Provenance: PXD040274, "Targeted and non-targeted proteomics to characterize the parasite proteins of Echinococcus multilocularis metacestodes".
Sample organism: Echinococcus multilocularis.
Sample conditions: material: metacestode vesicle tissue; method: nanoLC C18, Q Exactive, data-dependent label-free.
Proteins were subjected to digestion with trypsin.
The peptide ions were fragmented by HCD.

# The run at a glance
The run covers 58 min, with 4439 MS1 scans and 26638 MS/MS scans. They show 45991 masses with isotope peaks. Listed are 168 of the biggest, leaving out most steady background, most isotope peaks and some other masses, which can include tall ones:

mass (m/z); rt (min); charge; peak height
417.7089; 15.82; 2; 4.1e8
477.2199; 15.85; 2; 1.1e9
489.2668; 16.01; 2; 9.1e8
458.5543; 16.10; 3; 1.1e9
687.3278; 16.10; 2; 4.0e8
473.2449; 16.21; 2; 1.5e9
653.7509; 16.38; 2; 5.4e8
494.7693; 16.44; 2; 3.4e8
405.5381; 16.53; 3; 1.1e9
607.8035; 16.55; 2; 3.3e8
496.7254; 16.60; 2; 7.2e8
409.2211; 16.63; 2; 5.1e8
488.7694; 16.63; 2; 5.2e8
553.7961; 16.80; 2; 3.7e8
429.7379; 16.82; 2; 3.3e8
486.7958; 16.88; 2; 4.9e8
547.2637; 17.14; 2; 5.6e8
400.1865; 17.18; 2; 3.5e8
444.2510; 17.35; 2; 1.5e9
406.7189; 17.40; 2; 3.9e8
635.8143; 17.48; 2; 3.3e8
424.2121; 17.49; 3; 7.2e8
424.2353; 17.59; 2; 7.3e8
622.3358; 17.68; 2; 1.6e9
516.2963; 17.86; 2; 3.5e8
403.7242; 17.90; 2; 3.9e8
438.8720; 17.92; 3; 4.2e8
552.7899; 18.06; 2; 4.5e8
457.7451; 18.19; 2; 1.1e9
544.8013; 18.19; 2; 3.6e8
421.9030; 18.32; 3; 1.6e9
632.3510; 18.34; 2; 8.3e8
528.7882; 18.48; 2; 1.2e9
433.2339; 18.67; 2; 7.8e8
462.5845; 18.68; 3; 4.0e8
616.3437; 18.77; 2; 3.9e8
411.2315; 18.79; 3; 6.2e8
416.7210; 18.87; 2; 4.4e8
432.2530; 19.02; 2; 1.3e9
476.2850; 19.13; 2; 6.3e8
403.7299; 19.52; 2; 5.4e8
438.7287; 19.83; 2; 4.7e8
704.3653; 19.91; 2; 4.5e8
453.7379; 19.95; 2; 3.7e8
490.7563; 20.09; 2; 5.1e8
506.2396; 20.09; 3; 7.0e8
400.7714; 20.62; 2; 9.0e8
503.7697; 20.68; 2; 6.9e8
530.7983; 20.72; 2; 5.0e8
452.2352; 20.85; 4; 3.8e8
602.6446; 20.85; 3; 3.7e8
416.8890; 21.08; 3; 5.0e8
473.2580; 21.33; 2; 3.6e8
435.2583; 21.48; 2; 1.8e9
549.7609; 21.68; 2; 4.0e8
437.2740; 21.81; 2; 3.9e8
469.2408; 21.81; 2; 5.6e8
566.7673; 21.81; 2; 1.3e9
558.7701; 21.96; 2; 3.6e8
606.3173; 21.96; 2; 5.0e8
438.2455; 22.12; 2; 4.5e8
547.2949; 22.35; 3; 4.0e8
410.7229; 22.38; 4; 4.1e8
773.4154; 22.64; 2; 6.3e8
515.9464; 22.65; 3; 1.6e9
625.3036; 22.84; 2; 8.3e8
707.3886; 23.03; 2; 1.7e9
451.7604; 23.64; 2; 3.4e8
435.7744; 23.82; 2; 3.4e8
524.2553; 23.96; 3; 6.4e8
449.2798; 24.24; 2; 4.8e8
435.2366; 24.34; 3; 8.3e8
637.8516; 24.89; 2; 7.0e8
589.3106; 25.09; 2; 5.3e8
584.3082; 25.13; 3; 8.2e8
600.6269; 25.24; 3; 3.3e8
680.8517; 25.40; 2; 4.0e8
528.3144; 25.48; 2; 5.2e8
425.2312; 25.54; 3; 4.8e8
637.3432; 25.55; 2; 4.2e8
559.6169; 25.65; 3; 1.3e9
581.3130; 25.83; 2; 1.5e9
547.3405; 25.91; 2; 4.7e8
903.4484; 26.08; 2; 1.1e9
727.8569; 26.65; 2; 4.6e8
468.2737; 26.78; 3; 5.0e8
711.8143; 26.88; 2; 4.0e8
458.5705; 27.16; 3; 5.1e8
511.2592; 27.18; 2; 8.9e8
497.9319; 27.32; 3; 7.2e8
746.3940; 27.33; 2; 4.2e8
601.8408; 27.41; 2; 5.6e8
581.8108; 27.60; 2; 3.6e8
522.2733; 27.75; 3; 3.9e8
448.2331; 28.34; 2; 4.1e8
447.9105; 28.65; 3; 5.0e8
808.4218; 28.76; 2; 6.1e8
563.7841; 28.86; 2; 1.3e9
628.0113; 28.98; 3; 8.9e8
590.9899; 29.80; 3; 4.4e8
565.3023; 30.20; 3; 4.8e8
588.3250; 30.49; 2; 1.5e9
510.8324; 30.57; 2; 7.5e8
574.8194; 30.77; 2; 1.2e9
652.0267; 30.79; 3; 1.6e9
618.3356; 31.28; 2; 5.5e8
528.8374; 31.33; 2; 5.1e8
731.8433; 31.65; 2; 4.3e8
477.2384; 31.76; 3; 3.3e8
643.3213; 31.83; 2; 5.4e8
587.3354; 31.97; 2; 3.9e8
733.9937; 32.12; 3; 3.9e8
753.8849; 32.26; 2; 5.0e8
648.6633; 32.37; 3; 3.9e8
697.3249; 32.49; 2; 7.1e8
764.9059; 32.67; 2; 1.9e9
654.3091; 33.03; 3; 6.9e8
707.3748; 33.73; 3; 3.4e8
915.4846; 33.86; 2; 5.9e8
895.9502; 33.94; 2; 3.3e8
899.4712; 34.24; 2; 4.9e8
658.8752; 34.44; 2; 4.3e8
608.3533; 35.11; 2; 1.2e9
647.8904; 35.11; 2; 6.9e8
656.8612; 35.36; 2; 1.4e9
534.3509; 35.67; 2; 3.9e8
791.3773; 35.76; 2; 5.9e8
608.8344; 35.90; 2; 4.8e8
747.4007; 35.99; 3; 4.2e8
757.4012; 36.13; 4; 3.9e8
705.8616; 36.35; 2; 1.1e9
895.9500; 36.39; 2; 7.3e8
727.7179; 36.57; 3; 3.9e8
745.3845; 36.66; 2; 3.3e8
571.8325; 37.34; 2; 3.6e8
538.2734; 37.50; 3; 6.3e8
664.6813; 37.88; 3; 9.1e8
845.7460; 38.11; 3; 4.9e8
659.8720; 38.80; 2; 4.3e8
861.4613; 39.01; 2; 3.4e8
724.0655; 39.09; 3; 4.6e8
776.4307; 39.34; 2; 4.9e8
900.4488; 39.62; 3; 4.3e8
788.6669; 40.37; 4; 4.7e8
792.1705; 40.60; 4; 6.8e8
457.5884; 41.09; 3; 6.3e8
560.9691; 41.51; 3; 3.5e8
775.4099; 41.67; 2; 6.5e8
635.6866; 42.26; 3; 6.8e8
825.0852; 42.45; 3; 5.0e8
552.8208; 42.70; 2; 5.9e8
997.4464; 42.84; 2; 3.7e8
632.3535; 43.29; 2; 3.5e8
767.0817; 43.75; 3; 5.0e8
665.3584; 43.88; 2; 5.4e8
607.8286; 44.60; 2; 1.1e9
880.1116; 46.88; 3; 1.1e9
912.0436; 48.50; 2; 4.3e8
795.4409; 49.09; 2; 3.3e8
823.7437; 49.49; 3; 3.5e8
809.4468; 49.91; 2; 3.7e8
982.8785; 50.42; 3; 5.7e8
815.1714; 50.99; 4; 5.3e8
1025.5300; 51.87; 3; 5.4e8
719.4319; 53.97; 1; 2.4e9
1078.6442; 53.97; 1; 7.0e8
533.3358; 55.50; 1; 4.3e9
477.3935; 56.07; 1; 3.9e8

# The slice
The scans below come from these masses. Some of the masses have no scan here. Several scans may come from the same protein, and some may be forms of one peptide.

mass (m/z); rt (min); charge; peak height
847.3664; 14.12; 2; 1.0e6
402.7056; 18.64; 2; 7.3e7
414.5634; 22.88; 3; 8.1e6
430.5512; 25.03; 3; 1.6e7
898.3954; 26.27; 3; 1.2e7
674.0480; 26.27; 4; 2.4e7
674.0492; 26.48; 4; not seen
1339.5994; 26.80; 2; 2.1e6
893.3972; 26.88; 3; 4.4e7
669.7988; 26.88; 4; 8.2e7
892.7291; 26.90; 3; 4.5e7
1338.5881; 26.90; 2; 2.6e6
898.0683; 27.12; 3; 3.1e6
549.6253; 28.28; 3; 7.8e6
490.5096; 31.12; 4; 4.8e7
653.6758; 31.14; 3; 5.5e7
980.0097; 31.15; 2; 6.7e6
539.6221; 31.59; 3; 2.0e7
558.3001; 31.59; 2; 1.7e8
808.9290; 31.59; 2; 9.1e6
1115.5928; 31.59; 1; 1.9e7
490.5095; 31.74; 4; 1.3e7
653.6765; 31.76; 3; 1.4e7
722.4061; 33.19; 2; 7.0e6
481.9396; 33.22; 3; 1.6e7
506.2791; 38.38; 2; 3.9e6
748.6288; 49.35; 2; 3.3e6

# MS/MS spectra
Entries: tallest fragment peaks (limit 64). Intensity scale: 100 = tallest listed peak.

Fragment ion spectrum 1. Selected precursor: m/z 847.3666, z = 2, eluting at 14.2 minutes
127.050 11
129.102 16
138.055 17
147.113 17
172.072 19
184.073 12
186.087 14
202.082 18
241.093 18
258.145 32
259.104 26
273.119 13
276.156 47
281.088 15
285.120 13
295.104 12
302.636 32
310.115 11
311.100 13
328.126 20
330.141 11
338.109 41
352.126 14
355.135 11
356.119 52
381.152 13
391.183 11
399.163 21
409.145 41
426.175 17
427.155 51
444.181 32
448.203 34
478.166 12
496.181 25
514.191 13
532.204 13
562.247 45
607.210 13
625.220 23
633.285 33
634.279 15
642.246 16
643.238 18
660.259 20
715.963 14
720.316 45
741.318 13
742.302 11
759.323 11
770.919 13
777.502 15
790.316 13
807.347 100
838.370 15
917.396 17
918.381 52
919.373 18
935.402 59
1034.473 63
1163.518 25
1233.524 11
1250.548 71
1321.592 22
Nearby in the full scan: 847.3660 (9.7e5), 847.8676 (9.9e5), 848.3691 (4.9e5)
Sequence: GGGSNASEVQSSANGDEK [secure]
From: Large neutral amino acids transporter small (EmuJ_000913600, A0A068YH18)
Assignments: 807.347 y8, 1250.548 y12, 1034.473 y10, 935.402 y9, 356.119 b5-NH3, 918.381 y9-NH3, 427.155 b6-NH3, 276.156 y2, 562.247 y5, 720.316 y7, 448.203 y4, 633.285 y6, 258.145 y2-H2O, 444.181 b6, 259.104 b4, 1163.518 y11, 1321.592 y13, 660.259 b8, 172.072 b3, 643.238 b8-NH3, 202.082 internal SN, 241.093 b4-H2O, 426.175 b6-H2O, 147.113 y1, 917.396 y9-H2O, 129.102 y1-H2O, 642.246 b8-H2O, 838.370 parent-H2O²⁺, 186.087 internal NA, 514.191 b7-NH3, 273.119 internal SNA, 741.318 b9-H2O, 790.316 y8-NH3, 184.073 internal SN-H2O, 391.183 y3, 1233.524 y12-NH3, 759.323 b9, 742.302 b9-NH3, 355.135 b5-H2O, 330.141 internal GSNA

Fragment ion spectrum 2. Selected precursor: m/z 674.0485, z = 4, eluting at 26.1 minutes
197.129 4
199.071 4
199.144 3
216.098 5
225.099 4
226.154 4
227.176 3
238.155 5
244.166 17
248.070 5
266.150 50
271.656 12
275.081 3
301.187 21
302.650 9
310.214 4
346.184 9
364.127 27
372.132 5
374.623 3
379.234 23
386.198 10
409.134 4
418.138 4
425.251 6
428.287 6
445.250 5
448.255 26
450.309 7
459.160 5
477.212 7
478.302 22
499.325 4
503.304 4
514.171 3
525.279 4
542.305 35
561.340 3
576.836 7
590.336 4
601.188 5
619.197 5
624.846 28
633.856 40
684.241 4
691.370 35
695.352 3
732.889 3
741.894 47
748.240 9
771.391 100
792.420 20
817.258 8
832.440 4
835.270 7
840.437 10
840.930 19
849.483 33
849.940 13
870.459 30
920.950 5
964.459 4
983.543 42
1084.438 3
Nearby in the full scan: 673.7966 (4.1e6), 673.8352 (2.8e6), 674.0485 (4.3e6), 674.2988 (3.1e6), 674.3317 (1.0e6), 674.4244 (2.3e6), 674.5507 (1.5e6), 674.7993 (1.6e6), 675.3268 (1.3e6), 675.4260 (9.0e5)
Sequence: SM[Oxidation]HSC[Carbamidomethyl]ESC[Carbamidomethyl]NTTDNFRPPLPVGNR as its M+1 isotope [probable]
From: Carbonic anhydrase (EmuJ_000535400, A0A068Y7B2)
Assignments: 741.894 y13²⁺, 633.856 y11²⁺, 542.305 y5, 691.370 y12²⁺, 792.420 y14²⁺, 840.930 y15-NH3²⁺, 271.656 y5²⁺, 840.437 y15-H2O²⁺, 346.184 y3, 748.240 b6, 817.258 b7-H2O, 835.270 b7, 576.836 y10²⁺, 425.251 y8²⁺, 445.250 y4, 216.098 internal NT, 920.950 y16-NH3²⁺, 372.132 b3, 619.197 b5, 601.188 b5-H2O, 248.070 internal SC[Carbamidomethyl], 418.138 b7²⁺, 964.459 y17-NH3²⁺, 503.304 y9²⁺, 409.134 b7-H2O²⁺, 525.279 y5-NH3, 197.129 internal PV, 225.099 internal HS, 310.214 internal LPV, 684.241 b6-CH4SO, 275.081 internal C[Carbamidomethyl]N, 732.889 y13-H2O²⁺, 561.340 internal PPLPVG, 514.171 internal HSC[Carbamidomethyl]E, 374.623 b6²⁺

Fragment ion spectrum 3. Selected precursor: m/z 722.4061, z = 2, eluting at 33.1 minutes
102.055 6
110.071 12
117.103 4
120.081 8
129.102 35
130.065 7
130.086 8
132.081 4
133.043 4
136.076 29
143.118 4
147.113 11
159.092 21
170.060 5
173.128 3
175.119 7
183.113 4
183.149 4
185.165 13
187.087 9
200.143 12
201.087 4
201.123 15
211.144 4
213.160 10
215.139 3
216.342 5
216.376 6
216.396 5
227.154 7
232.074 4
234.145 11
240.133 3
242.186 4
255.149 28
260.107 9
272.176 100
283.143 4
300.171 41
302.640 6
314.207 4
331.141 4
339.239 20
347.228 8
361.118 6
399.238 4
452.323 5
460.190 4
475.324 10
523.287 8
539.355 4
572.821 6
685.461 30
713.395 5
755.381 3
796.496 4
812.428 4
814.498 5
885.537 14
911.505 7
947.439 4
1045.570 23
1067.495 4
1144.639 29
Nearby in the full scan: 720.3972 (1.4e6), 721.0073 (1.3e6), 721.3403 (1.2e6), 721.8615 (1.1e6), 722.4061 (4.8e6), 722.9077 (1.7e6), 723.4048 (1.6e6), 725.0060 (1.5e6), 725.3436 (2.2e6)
Sequence: WIVC[Carbamidomethyl]AEPLKLSK [secure]
From: Carbonic anhydrase (EmuJ_000535400, A0A068Y7B2)
Assignments: 272.176 a2, 300.171 b2, 129.102 y1-H2O, 685.461 y6, 1144.639 y10, 1045.570 y9, 159.092 imm W, 339.239 internal PLK, 201.123 internal LS, 885.537 y8, 185.165 internal IV-CO, 147.113 y1, 234.145 y2, 213.160 internal IV, 475.324 y4, 260.107 internal VC[Carbamidomethyl], 130.086 y1-NH3, 523.287 y9²⁺, 347.228 y3, 361.118 internal C[Carbamidomethyl]AE, 102.055 imm E, 572.821 y10²⁺, 452.323 internal PLKL, 713.395 parent-H2O²⁺, 814.498 y7, 399.238 b3, 211.144 internal PL, 331.141 internal VC[Carbamidomethyl]A, 201.087 internal AE, 796.496 y7-H2O, 133.043 imm C(cam), 183.113 internal LS-H2O, 183.149 internal PL-CO, 242.186 internal LK, 232.074 internal C[Carbamidomethyl]A, 539.355 internal PLKLS, 173.128 internal LS-CO

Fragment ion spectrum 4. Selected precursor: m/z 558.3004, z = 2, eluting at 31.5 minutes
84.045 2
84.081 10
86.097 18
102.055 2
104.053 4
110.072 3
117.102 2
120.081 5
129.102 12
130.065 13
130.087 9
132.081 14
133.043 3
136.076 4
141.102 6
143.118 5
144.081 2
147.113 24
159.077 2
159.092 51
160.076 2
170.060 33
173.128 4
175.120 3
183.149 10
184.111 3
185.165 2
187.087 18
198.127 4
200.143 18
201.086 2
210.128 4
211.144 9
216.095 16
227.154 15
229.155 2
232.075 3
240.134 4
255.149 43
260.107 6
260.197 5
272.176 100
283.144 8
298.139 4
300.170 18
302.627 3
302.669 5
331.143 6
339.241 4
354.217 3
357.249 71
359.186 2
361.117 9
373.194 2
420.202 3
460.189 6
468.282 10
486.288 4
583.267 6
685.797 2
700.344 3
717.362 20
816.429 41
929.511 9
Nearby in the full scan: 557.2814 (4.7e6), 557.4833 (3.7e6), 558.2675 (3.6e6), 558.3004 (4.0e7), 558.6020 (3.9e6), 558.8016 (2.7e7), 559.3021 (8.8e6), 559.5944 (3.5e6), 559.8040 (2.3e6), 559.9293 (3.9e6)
Relative to scan 3, this peptide measures about 328.21 Da lighter. Recurring here: scan 3's b2 and y1. Shifted by that mass, divided by the ion's charge: scan 3's y6 to 357.249 (y3 here), y7 to 486.288 (y4 here), y9 to 717.362 (y6 here), y9²⁺ to 359.186 (y6²⁺ here), y10 to 816.429 (y7 here).
Sequence: WIVC[Carbamidomethyl]AEPLK [secure]
From: Carbonic anhydrase (EmuJ_000535400, A0A068Y7B2)
Assignments: 272.176 a2, 357.249 y3, 159.092 imm W, 816.429 y7, 147.113 y1, 717.362 y6, 300.170 b2, 86.097 imm L/I, 129.102 y1-H2O, 468.282 y4-H2O, 183.149 internal PL-CO, 84.081 imm K-NH3, 929.511 y8, 361.117 internal C[Carbamidomethyl]AE, 130.087 y1-NH3, 211.144 internal PL, 331.143 internal VC[Carbamidomethyl]A, 260.107 internal VC[Carbamidomethyl], 460.189 internal VC[Carbamidomethyl]AE, 260.197 y2, 486.288 y4, 298.139 internal AEP, 339.241 y3-H2O, 133.043 imm C(cam), 232.075 internal C[Carbamidomethyl]A, 102.055 imm E, 84.045 imm E-H2O, 201.086 internal AE, 373.194 internal IVC[Carbamidomethyl], 359.186 y6²⁺

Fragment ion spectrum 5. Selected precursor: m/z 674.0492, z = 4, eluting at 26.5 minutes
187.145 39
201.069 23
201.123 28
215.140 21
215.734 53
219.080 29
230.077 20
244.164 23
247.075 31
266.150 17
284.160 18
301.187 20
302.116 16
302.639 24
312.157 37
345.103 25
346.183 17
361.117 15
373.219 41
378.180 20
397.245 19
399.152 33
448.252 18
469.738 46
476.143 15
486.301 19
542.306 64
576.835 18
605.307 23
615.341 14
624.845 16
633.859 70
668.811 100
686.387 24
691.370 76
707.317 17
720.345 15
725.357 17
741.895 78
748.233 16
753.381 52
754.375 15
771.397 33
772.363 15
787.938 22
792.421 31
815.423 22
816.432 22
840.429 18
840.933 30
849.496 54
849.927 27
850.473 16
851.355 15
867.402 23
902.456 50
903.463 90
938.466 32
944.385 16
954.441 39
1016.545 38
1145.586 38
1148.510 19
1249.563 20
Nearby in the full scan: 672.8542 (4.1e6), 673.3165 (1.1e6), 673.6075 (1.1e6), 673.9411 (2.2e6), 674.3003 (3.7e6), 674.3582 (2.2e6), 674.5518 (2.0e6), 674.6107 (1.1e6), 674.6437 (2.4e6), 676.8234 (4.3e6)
Sequence: SM[Oxidation]HSC[Carbamidomethyl]ESC[Carbamidomethyl]NTTDNFRPPLPVGNR as its M+1 isotope [probable]
From: Carbonic anhydrase (EmuJ_000535400, A0A068Y7B2)
Assignments: 741.895 y13²⁺, 691.370 y12²⁺, 633.859 y11²⁺, 542.306 y5, 849.496 y8, 792.421 y14²⁺, 840.933 y15-NH3²⁺, 576.835 y10²⁺, 840.429 y15-H2O²⁺, 346.183 y3, 748.233 b6

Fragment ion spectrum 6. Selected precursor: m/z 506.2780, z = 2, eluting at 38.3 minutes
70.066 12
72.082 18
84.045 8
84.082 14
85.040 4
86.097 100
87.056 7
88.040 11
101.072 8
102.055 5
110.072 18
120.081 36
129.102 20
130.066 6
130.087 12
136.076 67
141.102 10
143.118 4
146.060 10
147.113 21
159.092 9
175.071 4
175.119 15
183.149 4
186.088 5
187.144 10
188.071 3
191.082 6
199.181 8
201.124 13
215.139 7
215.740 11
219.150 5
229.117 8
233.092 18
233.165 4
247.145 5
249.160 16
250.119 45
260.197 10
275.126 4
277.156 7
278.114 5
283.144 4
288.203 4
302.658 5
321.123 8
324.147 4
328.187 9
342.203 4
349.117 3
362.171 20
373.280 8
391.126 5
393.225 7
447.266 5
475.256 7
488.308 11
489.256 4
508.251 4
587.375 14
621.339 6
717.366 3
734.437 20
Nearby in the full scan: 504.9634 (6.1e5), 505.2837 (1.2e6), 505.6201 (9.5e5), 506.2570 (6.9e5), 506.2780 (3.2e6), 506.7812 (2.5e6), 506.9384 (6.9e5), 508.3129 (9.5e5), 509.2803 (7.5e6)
Sequence: NYFVDLLK [secure]
From: EF hand domain containing protein (EmuJ_001096100, A0A068YIU7)
Assignments: 86.097 imm L/I, 136.076 imm Y, 250.119 a2, 120.081 imm F, 147.113 y1, 362.171 internal FVD, 129.102 y1-H2O, 72.082 imm V, 84.082 imm K-NH3, 587.375 y5, 201.124 internal DL-CO, 130.087 y1-NH3, 488.308 y4, 88.040 imm D, 260.197 y2, 328.187 internal VDL, 229.117 internal DL, 373.280 y3, 87.056 a1, 475.256 internal FVDL, 247.145 internal FV, 278.114 b2, 219.150 internal FV-CO, 342.203 internal DLL

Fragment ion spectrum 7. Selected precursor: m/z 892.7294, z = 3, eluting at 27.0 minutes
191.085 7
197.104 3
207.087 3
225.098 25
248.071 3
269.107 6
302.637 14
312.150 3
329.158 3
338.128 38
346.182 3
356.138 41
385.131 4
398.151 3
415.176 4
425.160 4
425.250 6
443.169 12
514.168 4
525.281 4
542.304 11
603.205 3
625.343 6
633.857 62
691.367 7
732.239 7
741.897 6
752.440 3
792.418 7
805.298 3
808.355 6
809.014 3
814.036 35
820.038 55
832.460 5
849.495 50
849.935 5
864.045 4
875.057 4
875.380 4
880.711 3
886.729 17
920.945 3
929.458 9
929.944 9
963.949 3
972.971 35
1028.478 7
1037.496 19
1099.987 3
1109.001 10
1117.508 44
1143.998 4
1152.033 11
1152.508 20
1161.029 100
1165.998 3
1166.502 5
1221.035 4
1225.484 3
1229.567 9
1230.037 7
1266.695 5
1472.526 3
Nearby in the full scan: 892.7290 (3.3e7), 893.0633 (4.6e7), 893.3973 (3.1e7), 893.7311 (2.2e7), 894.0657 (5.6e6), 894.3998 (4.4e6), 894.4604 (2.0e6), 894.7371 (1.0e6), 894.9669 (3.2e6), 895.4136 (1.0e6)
Sequence: SMHSC[Carbamidomethyl]ESC[Carbamidomethyl]NTTDNFRPPLPVGNR [secure]
From: Carbonic anhydrase (EmuJ_000535400, A0A068Y7B2)
Assignments: 1161.029 y20²⁺, 633.857 y11²⁺, 820.038 y21³⁺, 849.495 y8, 1117.508 y19²⁺, 356.138 b3, 338.128 b3-H2O, 972.971 y17²⁺, 225.098 internal HS, 1152.508 y20-NH3²⁺, 1037.496 y18²⁺, 886.729 parent-H2O³⁺, 443.169 b4, 542.304 y5, 1152.033 y20-H2O²⁺, 1109.001 y19-NH3²⁺, 1229.567 y21²⁺, 929.458 y16²⁺, 732.239 b6, 792.418 y14²⁺, 691.367 y12²⁺, 191.085 a2, 1028.478 y18-H2O²⁺, 741.897 y13²⁺, 425.250 y8²⁺, 269.107 internal MH, 625.343 y11-NH3²⁺, 832.460 y8-NH3, 1166.502 b20²⁺ M+1, 1266.695 y11, 415.176 a4, 425.160 b4-H2O, 1221.035 y21-NH3²⁺, 525.281 y5-NH3, 514.168 internal HSC[Carbamidomethyl]E, 385.131 internal HSC[Carbamidomethyl], 963.949 y17-H2O²⁺, 1165.998 b20²⁺, 603.205 b5, 920.945 y16-NH3²⁺, 346.182 y3, 752.440 y7, 197.104 internal HS-CO, 329.158 y3-NH3, 248.071 internal SC[Carbamidomethyl], 207.087 internal HS-H2O

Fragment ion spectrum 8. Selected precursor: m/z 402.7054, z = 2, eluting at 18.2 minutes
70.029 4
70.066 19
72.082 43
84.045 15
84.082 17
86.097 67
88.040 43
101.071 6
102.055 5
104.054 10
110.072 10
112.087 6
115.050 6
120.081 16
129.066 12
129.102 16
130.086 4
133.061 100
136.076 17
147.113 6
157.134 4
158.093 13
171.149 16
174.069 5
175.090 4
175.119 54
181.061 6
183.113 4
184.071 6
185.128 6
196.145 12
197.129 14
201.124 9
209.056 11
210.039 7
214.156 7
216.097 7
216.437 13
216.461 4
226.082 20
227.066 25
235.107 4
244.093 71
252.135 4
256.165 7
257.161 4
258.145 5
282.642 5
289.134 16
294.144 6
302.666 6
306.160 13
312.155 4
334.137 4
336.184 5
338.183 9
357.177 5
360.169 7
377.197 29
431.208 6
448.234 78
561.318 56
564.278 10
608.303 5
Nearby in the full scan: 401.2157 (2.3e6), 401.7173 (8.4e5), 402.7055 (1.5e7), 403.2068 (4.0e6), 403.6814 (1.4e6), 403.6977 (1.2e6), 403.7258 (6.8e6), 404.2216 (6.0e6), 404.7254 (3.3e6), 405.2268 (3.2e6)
Sequence: DQLAAMR [secure]
From: Carbonic anhydrase (EmuJ_000535400, A0A068Y7B2)
Assignments: 448.234 y4, 244.093 b2, 86.097 imm L/I, 561.318 y5, 175.119 y1, 88.040 a1, 377.197 y3, 227.066 b2-NH3, 226.082 b2-H2O, 289.134 y2-NH3, 84.045 imm Q-NH3, 158.093 y1-NH3, 306.160 y2, 104.054 imm M, 360.169 y3-NH3, 216.097 a2, 256.165 internal LAA, 185.128 internal LA, 101.071 imm Q, 112.087 imm R-NH3, 431.208 y4-NH3, 357.177 b3, 157.134 internal LA-CO

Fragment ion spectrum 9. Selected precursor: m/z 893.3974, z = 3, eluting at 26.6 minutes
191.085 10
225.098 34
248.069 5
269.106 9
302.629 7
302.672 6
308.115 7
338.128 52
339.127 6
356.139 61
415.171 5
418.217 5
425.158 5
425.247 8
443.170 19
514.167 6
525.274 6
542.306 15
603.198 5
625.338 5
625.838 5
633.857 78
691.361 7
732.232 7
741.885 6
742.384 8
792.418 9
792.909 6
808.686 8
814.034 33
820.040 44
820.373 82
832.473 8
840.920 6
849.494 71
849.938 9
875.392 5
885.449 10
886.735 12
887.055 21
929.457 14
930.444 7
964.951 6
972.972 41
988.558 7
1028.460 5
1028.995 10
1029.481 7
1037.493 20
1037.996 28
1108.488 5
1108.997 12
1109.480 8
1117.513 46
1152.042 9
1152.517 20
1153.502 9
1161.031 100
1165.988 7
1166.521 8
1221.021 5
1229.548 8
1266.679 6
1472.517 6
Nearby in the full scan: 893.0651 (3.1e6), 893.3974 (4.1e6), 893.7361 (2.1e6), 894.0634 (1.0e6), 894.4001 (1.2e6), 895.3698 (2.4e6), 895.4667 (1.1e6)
Sequence: SMHSC[Carbamidomethyl]ESC[Carbamidomethyl]NTTDNFRPPLPVGNR as its M+2 isotope [secure]
From: Carbonic anhydrase (EmuJ_000535400, A0A068Y7B2)
Assignments: 1161.031 y20²⁺, 820.373 y21³⁺ M+1, 633.857 y11²⁺, 849.494 y8, 356.139 b3, 338.128 b3-H2O, 1117.513 y19²⁺, 820.040 y21³⁺, 972.972 y17²⁺, 225.098 internal HS, 1037.996 y18²⁺ M+1, 887.055 parent-NH3³⁺, 1152.517 y20-NH3²⁺, 1037.493 y18²⁺, 443.170 b4, 542.306 y5, 929.457 y16²⁺, 886.735 parent-H2O³⁺, 1108.997 y19-NH3²⁺, 1028.995 y18-NH3²⁺, 191.085 a2, 792.418 y14²⁺, 269.106 internal MH, 425.247 y8²⁺, 832.473 y8-NH3, 1229.548 y21²⁺, 742.384 y13²⁺ M+1, 691.361 y12²⁺, 1165.988 b20²⁺, 988.558 y9-NH3, 732.232 b6, 525.274 y5-NH3, 741.885 y13²⁺, 840.920 y15-NH3²⁺, 625.838 y11-NH3²⁺ M+1, 625.338 y11-NH3²⁺, 248.069 internal SC[Carbamidomethyl], 1108.488 y19-H2O²⁺, 425.158 b4-H2O, 1221.021 y21-NH3²⁺, 603.198 b5, 418.217 internal NFR

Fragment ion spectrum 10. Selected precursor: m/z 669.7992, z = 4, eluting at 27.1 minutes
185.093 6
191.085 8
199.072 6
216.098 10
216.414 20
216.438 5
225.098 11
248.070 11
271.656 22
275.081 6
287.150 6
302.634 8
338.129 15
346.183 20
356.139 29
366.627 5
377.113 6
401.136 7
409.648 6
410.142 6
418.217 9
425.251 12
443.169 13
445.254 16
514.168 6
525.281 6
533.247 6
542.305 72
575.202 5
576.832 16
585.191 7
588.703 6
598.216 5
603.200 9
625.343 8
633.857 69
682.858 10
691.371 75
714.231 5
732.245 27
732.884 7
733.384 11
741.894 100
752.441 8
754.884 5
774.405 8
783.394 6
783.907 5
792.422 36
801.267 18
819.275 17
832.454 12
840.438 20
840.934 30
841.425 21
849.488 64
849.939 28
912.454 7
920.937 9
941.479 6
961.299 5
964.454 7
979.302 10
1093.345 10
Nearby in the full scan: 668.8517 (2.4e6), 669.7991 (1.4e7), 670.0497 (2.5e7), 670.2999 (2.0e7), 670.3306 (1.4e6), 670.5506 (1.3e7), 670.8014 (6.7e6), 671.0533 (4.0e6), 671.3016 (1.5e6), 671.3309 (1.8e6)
The same neutral mass as scan 7, at another charge and at about the same time. Shared peaks include scan 7's y5, y7, y8, y8²⁺, y11²⁺, y12²⁺, y13²⁺ and y14²⁺.
Sequence: SMHSC[Carbamidomethyl]ESC[Carbamidomethyl]NTTDNFRPPLPVGNR [secure]
From: Carbonic anhydrase (EmuJ_000535400, A0A068Y7B2)
Assignments: 741.894 y13²⁺, 691.371 y12²⁺, 542.305 y5, 633.857 y11²⁺, 849.488 y8, 792.422 y14²⁺, 840.934 y15-NH3²⁺, 356.139 b3, 732.245 b6, 271.656 y5²⁺, 840.438 y15-H2O²⁺, 346.183 y3, 801.267 b7-H2O, 819.275 b7, 576.832 y10²⁺, 445.254 y4, 338.129 b3-H2O, 443.169 b4, 425.251 y8²⁺, 733.384 y13-NH3²⁺, 225.098 internal HS, 248.070 internal SC[Carbamidomethyl], 216.098 internal NT, 682.858 y12-NH3²⁺, 979.302 b8, 1093.345 b9, 920.937 y16-NH3²⁺, 603.200 b5, 418.217 internal NFR, 191.085 a2, 625.343 y11-NH3²⁺, 752.441 y7, 585.191 b5-H2O, 732.884 y13-H2O²⁺, 401.136 b7-H2O²⁺, 964.454 y17-NH3²⁺, 533.247 internal DNFR, 275.081 internal C[Carbamidomethyl]N, 377.113 internal SC[Carbamidomethyl]E, 525.281 y5-NH3, 588.703 b10-H2O²⁺, 410.142 b7²⁺, 514.168 internal HSC[Carbamidomethyl]E, 961.299 b8-H2O, 783.907 y14-NH3²⁺, 366.627 b6²⁺, 714.231 b6-H2O

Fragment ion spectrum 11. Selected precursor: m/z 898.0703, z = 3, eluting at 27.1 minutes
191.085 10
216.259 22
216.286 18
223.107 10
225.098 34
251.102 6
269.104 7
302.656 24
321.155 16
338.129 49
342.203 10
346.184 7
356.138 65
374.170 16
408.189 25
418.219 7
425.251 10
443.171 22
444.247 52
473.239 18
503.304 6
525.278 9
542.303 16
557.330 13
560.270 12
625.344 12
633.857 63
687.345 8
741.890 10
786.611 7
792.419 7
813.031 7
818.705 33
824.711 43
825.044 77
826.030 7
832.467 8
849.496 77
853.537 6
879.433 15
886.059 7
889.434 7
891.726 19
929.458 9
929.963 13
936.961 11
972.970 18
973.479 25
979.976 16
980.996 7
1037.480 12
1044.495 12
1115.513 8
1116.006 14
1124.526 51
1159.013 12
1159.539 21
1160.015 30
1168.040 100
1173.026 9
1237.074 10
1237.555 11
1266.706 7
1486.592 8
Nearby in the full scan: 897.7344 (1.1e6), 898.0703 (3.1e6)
Compared with scan 10, the neutral mass is about 16.02 Da heavier. The peaks in common include scan 10's y3, y5, y8, y8²⁺, y11²⁺, y13²⁺ and y14²⁺.
Sequence: SM[Oxidation]HSC[Carbamidomethyl]ESC[Carbamidomethyl]NTTDNFRPPLPVGNR [probable]
From: Carbonic anhydrase (EmuJ_000535400, A0A068Y7B2)
Assignments: 849.496 y8, 633.857 y11²⁺, 973.479 y17²⁺ M+1, 972.970 y17²⁺, 542.303 y5, 929.963 y16²⁺ M+1, 625.344 y11-NH3²⁺, 1037.480 y18²⁺, 741.890 y13²⁺, 425.251 y8²⁺, 525.278 y5-NH3, 929.458 y16²⁺, 832.467 y8-NH3, 792.419 y14²⁺, 346.184 y3, 418.219 internal NFR, 1266.706 y11, 503.304 y9²⁺

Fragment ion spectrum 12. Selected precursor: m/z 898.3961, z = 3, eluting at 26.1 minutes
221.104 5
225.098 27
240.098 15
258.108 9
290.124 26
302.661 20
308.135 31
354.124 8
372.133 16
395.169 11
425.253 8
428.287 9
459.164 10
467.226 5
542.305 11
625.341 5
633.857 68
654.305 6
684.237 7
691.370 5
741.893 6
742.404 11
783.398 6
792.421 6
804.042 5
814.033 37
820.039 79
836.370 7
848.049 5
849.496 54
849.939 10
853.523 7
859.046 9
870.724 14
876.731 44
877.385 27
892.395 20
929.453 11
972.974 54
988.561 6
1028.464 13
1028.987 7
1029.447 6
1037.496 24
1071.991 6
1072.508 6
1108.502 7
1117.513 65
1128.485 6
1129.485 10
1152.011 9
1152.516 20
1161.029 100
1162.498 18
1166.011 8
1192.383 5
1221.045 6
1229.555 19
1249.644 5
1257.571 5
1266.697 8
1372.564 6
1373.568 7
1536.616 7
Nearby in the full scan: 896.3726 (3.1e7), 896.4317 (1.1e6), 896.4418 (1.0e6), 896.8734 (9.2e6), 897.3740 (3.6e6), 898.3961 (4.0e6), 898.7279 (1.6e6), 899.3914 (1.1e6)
Sequence: SM[Oxidation]HSC[Carbamidomethyl]ESC[Carbamidomethyl]NTTDNFRPPLPVGNR as its M+1 isotope [secure]
From: Carbonic anhydrase (EmuJ_000535400, A0A068Y7B2)
Assignments: 1161.029 y20²⁺, 820.039 y21³⁺, 633.857 y11²⁺, 1117.513 y19²⁺, 972.974 y17²⁺, 849.496 y8, 876.731 parent-CH4SO³⁺, 308.135 b3-CH4SO, 225.098 internal HS, 1037.496 y18²⁺, 1152.516 y20-NH3²⁺, 892.395 parent-NH3³⁺, 1229.555 y21²⁺, 372.133 b3, 542.305 y5, 929.453 y16²⁺, 395.169 b4-CH4SO, 459.164 b4, 1152.011 y20-H2O²⁺, 354.124 b3-H2O, 425.253 y8²⁺, 1266.697 y11, 1028.987 y18-NH3²⁺, 1108.502 y19-H2O²⁺, 684.237 b6-CH4SO, 988.561 y9-NH3, 792.421 y14²⁺, 741.893 y13²⁺, 1221.045 y21-NH3²⁺, 691.370 y12²⁺, 1192.383 b10-H2O, 625.341 y11-NH3²⁺

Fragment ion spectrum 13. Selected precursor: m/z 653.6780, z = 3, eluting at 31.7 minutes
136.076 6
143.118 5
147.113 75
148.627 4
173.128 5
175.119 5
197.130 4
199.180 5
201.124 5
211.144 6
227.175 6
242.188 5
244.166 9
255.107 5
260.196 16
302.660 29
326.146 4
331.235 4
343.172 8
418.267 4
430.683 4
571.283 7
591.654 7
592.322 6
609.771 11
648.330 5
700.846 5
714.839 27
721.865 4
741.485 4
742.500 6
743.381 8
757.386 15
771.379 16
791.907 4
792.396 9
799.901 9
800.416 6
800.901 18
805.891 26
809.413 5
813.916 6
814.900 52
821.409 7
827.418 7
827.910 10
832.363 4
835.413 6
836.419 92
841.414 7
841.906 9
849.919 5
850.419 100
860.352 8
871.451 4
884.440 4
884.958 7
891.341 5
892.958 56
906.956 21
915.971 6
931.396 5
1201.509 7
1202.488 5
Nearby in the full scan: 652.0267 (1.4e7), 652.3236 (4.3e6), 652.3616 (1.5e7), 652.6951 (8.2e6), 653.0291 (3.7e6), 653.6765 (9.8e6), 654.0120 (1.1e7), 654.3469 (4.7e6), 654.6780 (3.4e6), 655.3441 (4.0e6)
Sequence: AN[Deamidated]RVEC[Carbamidomethyl]EAMRPLISAIK [probable]
From: Carbonic anhydrase (EmuJ_000535400, A0A068Y7B2)
Assignments: 850.419 b15²⁺, 147.113 y1, 814.900 b14²⁺, 714.839 b12²⁺, 805.891 b14-H2O²⁺, 906.956 b16²⁺, 771.379 b13²⁺, 260.196 y2, 609.771 b10²⁺, 841.906 b15-NH3²⁺, 343.172 b3, 860.352 b7, 571.283 b5, 841.414 b15-H2O²⁺, 591.654 y15³⁺, 1201.509 b10-NH3, 800.416 y14-NH3²⁺, 227.175 internal LI, 211.144 internal PL, 199.180 internal LI-CO, 201.124 y4-NH3²⁺, 931.396 b8, 242.188 y2-H2O, 326.146 b3-NH3, 430.683 b7²⁺, 331.235 y3, 832.363 a7, 418.267 y4, 741.485 y7

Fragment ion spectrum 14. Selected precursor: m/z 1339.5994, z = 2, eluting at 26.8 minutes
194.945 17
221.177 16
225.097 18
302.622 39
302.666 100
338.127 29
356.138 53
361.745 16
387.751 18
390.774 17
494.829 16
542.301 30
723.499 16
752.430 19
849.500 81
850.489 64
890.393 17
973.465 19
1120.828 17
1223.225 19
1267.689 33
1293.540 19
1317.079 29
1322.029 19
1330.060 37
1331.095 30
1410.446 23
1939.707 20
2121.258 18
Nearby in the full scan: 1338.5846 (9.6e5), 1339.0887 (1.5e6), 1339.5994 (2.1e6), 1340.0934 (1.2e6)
Sequence: SMHSC[Carbamidomethyl]ESC[Carbamidomethyl]NTTDNFRPPLPVGNR as its M+2 isotope [uncertain]; SMHSC[Carbamidomethyl]ESC[Carbamidomethyl]NTTDN[Deamidated]FRPPLPVGNR as its M+1 isotope [outside chance]
The 1 Da shift has two readings: isotope or deamidation.
From: Carbonic anhydrase (EmuJ_000535400, A0A068Y7B2), if the peptide is right
Assignments, assuming the first: 849.500 y8, 356.138 b3, 1330.060 parent-NH3²⁺, 542.301 y5, 338.127 b3-H2O, 1410.446 b12, 752.430 y7

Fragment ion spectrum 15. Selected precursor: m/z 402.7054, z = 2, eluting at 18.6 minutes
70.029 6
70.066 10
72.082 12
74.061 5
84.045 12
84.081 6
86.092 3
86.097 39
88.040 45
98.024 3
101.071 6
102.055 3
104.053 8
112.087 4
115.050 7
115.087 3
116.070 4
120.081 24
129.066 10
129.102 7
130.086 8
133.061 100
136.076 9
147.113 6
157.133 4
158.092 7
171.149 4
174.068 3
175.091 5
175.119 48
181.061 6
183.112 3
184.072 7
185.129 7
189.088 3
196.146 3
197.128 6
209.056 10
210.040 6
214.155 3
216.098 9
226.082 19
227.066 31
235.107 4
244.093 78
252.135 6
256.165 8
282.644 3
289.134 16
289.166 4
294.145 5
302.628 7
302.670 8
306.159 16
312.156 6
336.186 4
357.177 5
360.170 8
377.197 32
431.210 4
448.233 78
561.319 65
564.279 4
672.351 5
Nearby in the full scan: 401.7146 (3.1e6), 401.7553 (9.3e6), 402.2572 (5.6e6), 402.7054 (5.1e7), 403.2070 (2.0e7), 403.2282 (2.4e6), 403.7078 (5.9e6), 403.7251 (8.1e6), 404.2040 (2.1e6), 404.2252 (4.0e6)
The same precursor as scan 8 and at about the same time. Shared peaks include that scan's b2, b3, y1, y2, y3, y4 and y5.
Sequence: DQLAAMR [secure]
From: Carbonic anhydrase (EmuJ_000535400, A0A068Y7B2)
Assignments: 448.233 y4, 244.093 b2, 561.319 y5, 175.119 y1, 88.040 a1, 86.097 imm L/I, 377.197 y3, 227.066 b2-NH3, 226.082 b2-H2O, 289.134 y2-NH3, 306.159 y2, 84.045 imm Q-NH3, 216.098 a2, 360.170 y3-NH3, 256.165 internal LAA, 104.053 imm M, 185.129 internal LA, 158.092 y1-NH3, 101.071 imm Q, 672.351 y6-NH3, 357.177 b3, 157.133 internal LA-CO, 431.210 y4-NH3, 112.087 imm R-NH3

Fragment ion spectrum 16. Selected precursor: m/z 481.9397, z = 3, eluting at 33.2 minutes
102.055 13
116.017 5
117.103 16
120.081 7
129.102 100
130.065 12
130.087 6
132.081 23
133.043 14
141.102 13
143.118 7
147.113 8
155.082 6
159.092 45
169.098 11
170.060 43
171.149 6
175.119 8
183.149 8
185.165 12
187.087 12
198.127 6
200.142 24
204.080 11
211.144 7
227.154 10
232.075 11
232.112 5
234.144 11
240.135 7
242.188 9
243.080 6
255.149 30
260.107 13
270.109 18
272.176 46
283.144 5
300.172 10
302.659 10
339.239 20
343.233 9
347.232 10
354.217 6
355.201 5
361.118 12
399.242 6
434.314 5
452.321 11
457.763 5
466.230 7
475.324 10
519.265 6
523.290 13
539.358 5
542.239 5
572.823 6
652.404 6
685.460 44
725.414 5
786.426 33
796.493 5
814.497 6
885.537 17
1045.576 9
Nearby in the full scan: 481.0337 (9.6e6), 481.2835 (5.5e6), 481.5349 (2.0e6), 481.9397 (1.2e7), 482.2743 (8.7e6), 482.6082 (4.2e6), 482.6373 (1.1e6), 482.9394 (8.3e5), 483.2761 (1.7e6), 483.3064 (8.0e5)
Same neutral mass as scan 3, at another charge and at about the same time. Shared peaks include that scan's y3, y4, y6, y7, y8, y9, y9²⁺ and y10²⁺.
Sequence: WIVC[Carbamidomethyl]AEPLKLSK [secure]
From: Carbonic anhydrase (EmuJ_000535400, A0A068Y7B2)
Assignments: 129.102 y1-H2O, 272.176 a2, 159.092 imm W, 685.460 y6, 339.239 internal PLK, 885.537 y8, 133.043 imm C(cam), 102.055 imm E, 523.290 y9²⁺, 361.118 internal C[Carbamidomethyl]AE, 452.321 internal PLKL, 234.144 y2, 347.232 y3, 475.324 y4, 300.172 b2, 343.233 y6²⁺, 1045.576 y9, 147.113 y1, 130.087 y1-NH3, 399.242 b3, 814.497 y7, 572.823 y10²⁺, 796.493 y7-H2O, 539.358 internal PLKLS

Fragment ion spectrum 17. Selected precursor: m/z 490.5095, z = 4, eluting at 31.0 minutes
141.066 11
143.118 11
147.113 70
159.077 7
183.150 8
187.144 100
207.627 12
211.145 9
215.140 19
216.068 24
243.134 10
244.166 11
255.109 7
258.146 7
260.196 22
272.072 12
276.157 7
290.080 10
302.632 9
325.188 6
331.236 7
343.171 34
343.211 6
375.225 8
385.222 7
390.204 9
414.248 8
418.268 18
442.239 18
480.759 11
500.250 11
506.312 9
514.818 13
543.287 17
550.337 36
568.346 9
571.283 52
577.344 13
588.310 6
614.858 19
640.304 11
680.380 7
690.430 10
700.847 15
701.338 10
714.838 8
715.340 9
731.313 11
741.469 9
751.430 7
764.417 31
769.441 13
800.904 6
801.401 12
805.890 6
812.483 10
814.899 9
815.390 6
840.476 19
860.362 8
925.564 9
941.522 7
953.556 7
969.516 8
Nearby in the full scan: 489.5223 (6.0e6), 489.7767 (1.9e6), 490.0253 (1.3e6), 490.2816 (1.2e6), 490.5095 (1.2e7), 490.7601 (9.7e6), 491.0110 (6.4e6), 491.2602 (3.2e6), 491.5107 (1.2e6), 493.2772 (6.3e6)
The same neutral mass as scan 13, in a different charge state. Recurring here: scan 13's b5, b7, b12²⁺, b14²⁺, y1, y2, y3 and y4.
Sequence: AN[Deamidated]RVEC[Carbamidomethyl]EAMRPLISAIK [probable]
From: Carbonic anhydrase (EmuJ_000535400, A0A068Y7B2)
Assignments: 147.113 y1, 571.283 b5, 550.337 y10²⁺, 343.171 b3, 260.196 y2, 614.858 y11²⁺, 418.268 y4, 442.239 b4, 543.287 a5, 514.818 y9²⁺, 731.313 b6, 500.250 internal N[Deamidated]RVE, 715.340 b12²⁺ M+1, 506.312 y9-NH3²⁺, 814.899 b14²⁺, 714.838 b12²⁺, 414.248 a4, 860.362 b7, 159.077 a2, 385.222 internal RVE, 331.236 y3, 805.890 b14-H2O²⁺

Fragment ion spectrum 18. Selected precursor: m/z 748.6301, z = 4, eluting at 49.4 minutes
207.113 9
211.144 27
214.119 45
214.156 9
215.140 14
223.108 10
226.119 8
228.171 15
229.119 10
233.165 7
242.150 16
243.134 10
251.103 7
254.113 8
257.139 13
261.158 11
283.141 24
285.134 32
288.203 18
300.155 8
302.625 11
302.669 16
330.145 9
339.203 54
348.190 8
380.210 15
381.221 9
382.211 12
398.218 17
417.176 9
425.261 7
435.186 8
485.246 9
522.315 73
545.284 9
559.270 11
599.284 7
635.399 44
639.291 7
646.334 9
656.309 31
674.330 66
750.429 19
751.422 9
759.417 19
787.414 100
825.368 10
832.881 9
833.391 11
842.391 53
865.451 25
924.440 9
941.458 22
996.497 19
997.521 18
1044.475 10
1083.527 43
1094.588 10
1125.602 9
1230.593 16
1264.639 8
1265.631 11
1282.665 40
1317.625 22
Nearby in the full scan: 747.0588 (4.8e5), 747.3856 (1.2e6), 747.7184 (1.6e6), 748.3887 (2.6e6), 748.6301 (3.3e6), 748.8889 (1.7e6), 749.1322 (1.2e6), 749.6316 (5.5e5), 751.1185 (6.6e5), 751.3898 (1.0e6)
Sequence: HFIFEIPLQLSPSYSFSMDDLPHLR as its M+2 isotope [secure]
From: Sestrin 1 (EmuJ_000065100, A0A087VXB0)
Assignments: 787.414 b6, 522.315 y4, 674.330 b5, 339.203 internal PLQ, 635.399 y5, 1083.527 y9, 285.134 b2, 656.309 b5-H2O, 211.144 internal IP, 865.451 y7, 1317.625 y11, 750.429 y6, 759.417 a6, 996.497 y8, 288.203 y2, 997.521 b17²⁺, 398.218 b3, 242.150 internal LQ, 1230.593 y10, 380.210 b3-H2O, 215.140 internal EI-CO, 257.139 a2, 833.391 y14²⁺ M+1, 261.158 internal FI, 243.134 internal EI, 229.119 internal DL, 223.108 internal SY-CO, 214.156 internal LQ-CO, 832.881 y14²⁺, 545.284 b4, 924.440 y16-NH3²⁺, 1125.602 b9, 646.334 a5, 435.186 internal SPSY, 251.103 internal SY, 425.261 y3, 233.165 internal FI-CO

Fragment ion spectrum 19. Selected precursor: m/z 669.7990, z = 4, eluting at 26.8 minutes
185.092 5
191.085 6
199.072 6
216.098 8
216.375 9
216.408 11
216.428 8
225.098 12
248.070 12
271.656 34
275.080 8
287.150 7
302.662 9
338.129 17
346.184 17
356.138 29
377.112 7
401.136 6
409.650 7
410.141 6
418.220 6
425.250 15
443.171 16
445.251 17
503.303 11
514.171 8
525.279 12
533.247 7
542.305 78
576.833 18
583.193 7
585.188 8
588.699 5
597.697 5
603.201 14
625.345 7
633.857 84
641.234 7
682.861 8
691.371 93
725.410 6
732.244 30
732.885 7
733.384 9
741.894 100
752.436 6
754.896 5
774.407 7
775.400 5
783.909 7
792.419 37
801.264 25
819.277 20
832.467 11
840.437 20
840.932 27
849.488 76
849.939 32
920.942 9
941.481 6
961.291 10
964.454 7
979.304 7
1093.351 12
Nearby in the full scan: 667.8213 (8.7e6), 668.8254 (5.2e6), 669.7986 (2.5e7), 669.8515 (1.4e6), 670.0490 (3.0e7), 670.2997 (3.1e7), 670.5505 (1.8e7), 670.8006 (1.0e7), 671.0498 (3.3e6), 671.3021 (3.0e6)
The same neutral mass as scan 7, in a different charge state and at about the same time. Shared peaks include scan 7's y5, y7, y8, y8²⁺, y11²⁺, y12²⁺, y13²⁺ and y14²⁺.
Sequence: SMHSC[Carbamidomethyl]ESC[Carbamidomethyl]NTTDNFRPPLPVGNR [secure]
From: Carbonic anhydrase (EmuJ_000535400, A0A068Y7B2)
Assignments: 741.894 y13²⁺, 691.371 y12²⁺, 633.857 y11²⁺, 542.305 y5, 849.488 y8, 792.419 y14²⁺, 271.656 y5²⁺, 732.244 b6, 356.138 b3, 840.932 y15-NH3²⁺, 801.264 b7-H2O, 819.277 b7, 840.437 y15-H2O²⁺, 576.833 y10²⁺, 346.184 y3, 445.251 y4, 338.129 b3-H2O, 443.171 b4, 425.250 y8²⁺, 603.201 b5, 1093.351 b9, 225.098 internal HS, 525.279 y5-NH3, 248.070 internal SC[Carbamidomethyl], 832.467 y8-NH3, 503.303 y9²⁺, 961.291 b8-H2O, 733.384 y13-NH3²⁺, 920.942 y16-NH3²⁺, 682.861 y12-NH3²⁺, 216.098 internal NT, 585.188 b5-H2O, 514.171 internal HSC[Carbamidomethyl]E, 275.080 internal C[Carbamidomethyl]N, 783.909 y14-NH3²⁺, 979.304 b8, 377.112 internal SC[Carbamidomethyl]E, 732.885 y13-H2O²⁺, 533.247 internal DNFR, 625.345 y11-NH3²⁺, 964.454 y17-NH3²⁺, 418.220 internal NFR, 752.436 y7, 410.141 b7²⁺, 401.136 b7-H2O²⁺, 191.085 a2, 597.697 b10²⁺, 588.699 b10-H2O²⁺

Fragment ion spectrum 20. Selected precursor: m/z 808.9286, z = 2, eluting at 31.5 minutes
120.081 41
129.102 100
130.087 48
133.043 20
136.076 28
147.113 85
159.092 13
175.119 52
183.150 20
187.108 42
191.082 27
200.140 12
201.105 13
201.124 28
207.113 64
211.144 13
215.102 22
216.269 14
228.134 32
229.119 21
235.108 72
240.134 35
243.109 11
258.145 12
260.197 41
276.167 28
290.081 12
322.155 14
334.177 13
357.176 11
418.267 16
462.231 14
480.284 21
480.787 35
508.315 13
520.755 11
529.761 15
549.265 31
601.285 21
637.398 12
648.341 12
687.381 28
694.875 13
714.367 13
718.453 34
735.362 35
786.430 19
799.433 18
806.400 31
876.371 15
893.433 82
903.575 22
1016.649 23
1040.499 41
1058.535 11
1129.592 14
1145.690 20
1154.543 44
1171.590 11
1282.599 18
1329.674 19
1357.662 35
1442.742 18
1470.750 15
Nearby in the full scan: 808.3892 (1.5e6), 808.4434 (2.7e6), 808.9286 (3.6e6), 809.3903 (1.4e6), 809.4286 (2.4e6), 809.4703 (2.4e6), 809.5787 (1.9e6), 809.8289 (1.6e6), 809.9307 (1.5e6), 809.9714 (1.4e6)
Relative to scan 17, this peptide measures about 342.17 Da lighter. Shared peaks include that scan's y1, y2 and y4. Shifted by that mass: that scan's b5 to 229.119 (b2 here).
Sequence: VEC[Carbamidomethyl]EAMRPLISAIK [probable]
From: Carbonic anhydrase (EmuJ_000535400, A0A068Y7B2)
Assignments: 129.102 y1-H2O, 147.113 y1, 130.087 y1-NH3, 260.197 y2, 1357.662 b12, 201.124 a2, 229.119 b2, 133.043 imm C(cam), 1329.674 a12, 1442.742 a13, 418.267 y4, 876.371 b7, 1470.750 b13, 694.875 y12²⁺
Probably co-isolated: DVEKELGKPITFLK [z=2] - 215.102 b2, 508.315 y4, 601.285 b5, 714.367 b6, 718.453 y6, 1016.649 y9, 1145.690 y10

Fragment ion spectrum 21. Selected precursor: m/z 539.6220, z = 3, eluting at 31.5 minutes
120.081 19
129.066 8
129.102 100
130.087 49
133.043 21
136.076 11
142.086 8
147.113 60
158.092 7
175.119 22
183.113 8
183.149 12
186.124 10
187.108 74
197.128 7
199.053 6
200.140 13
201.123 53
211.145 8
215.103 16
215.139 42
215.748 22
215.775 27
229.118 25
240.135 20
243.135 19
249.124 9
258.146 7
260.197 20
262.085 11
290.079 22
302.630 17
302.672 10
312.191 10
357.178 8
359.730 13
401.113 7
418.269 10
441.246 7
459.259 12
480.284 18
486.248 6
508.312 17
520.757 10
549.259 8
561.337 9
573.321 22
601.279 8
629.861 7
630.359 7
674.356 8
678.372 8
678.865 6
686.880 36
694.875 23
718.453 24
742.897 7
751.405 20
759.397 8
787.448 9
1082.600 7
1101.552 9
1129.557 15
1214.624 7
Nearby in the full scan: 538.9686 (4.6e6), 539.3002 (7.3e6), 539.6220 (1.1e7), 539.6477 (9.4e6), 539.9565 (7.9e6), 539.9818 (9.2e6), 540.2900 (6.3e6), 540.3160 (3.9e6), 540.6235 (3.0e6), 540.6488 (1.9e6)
The same neutral mass as scan 20, at another charge and at about the same time. Shared peaks include scan 20's b2, y1, y2, y4 and y12²⁺.
Sequence: VEC[Carbamidomethyl]EAMRPLISAIK [probable]
From: Carbonic anhydrase (EmuJ_000535400, A0A068Y7B2)
Assignments: 129.102 y1-H2O, 147.113 y1, 201.123 a2, 130.087 y1-NH3, 229.118 b2, 694.875 y12²⁺, 133.043 imm C(cam), 260.197 y2, 418.269 y4, 759.397 y13²⁺

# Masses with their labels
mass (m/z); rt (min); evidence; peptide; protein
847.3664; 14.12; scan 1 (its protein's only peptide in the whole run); GGGSNASEVQSSANGDEK; Large neutral amino acids transporter small (A0A068YH18) (rests on one peptide)
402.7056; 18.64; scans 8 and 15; DQLAAMR; Carbonic anhydrase (A0A068Y7B2)
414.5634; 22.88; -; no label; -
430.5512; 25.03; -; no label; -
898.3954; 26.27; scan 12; SM[Oxidation]HSC[Carbamidomethyl]ESC[Carbamidomethyl]NTTDNFRPPLPVGNR as its M+1 isotope; Carbonic anhydrase (A0A068Y7B2)
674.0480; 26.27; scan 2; SM[Oxidation]HSC[Carbamidomethyl]ESC[Carbamidomethyl]NTTDNFRPPLPVGNR as its M+1 isotope; Carbonic anhydrase (A0A068Y7B2)
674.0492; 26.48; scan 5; SM[Oxidation]HSC[Carbamidomethyl]ESC[Carbamidomethyl]NTTDNFRPPLPVGNR as its M+1 isotope; Carbonic anhydrase (A0A068Y7B2)
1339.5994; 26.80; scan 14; SMHSC[Carbamidomethyl]ESC[Carbamidomethyl]NTTDNFRPPLPVGNR as its M+2 isotope (only a guess); Carbonic anhydrase (A0A068Y7B2), if the peptide is right
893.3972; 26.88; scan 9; SMHSC[Carbamidomethyl]ESC[Carbamidomethyl]NTTDNFRPPLPVGNR as its M+2 isotope; Carbonic anhydrase (A0A068Y7B2)
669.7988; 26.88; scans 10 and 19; SMHSC[Carbamidomethyl]ESC[Carbamidomethyl]NTTDNFRPPLPVGNR; Carbonic anhydrase (A0A068Y7B2)
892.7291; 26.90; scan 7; SMHSC[Carbamidomethyl]ESC[Carbamidomethyl]NTTDNFRPPLPVGNR; Carbonic anhydrase (A0A068Y7B2)
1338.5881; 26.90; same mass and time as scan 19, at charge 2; SMHSC[Carbamidomethyl]ESC[Carbamidomethyl]NTTDNFRPPLPVGNR; Carbonic anhydrase (A0A068Y7B2)
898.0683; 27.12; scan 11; SM[Oxidation]HSC[Carbamidomethyl]ESC[Carbamidomethyl]NTTDNFRPPLPVGNR; Carbonic anhydrase (A0A068Y7B2)
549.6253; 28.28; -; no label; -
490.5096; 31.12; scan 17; AN[Deamidated]RVEC[Carbamidomethyl]EAMRPLISAIK; Carbonic anhydrase (A0A068Y7B2)
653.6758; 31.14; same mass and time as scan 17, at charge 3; AN[Deamidated]RVEC[Carbamidomethyl]EAMRPLISAIK; Carbonic anhydrase (A0A068Y7B2)
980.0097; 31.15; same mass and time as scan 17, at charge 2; AN[Deamidated]RVEC[Carbamidomethyl]EAMRPLISAIK; Carbonic anhydrase (A0A068Y7B2)
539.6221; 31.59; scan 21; VEC[Carbamidomethyl]EAMRPLISAIK; Carbonic anhydrase (A0A068Y7B2)
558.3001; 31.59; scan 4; WIVC[Carbamidomethyl]AEPLK; Carbonic anhydrase (A0A068Y7B2)
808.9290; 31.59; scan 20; VEC[Carbamidomethyl]EAMRPLISAIK; Carbonic anhydrase (A0A068Y7B2)
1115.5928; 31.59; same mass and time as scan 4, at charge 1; WIVC[Carbamidomethyl]AEPLK; Carbonic anhydrase (A0A068Y7B2)
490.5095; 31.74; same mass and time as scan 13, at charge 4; AN[Deamidated]RVEC[Carbamidomethyl]EAMRPLISAIK; Carbonic anhydrase (A0A068Y7B2)
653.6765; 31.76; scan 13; AN[Deamidated]RVEC[Carbamidomethyl]EAMRPLISAIK; Carbonic anhydrase (A0A068Y7B2)
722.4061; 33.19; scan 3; WIVC[Carbamidomethyl]AEPLKLSK; Carbonic anhydrase (A0A068Y7B2)
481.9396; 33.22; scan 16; WIVC[Carbamidomethyl]AEPLKLSK; Carbonic anhydrase (A0A068Y7B2)
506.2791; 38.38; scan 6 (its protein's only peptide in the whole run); NYFVDLLK; EF hand domain containing protein (A0A068YIU7) (rests on one peptide)
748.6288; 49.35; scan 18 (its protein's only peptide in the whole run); HFIFEIPLQLSPSYSFSMDDLPHLR as its M+2 isotope; Sestrin 1 (A0A087VXB0) (rests on one peptide)

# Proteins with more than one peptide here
- Scans 2, 3, 4, 5, 7, 8, 9, 10, 11, 12, 13, 15, 16, 17, 19, 20 and 21: 6 peptides of Carbonic anhydrase (EmuJ_000535400, A0A068Y7B2). These scans cover residues 153-169 and 213-254 of its 310 residues. Scan 14 may belong here too.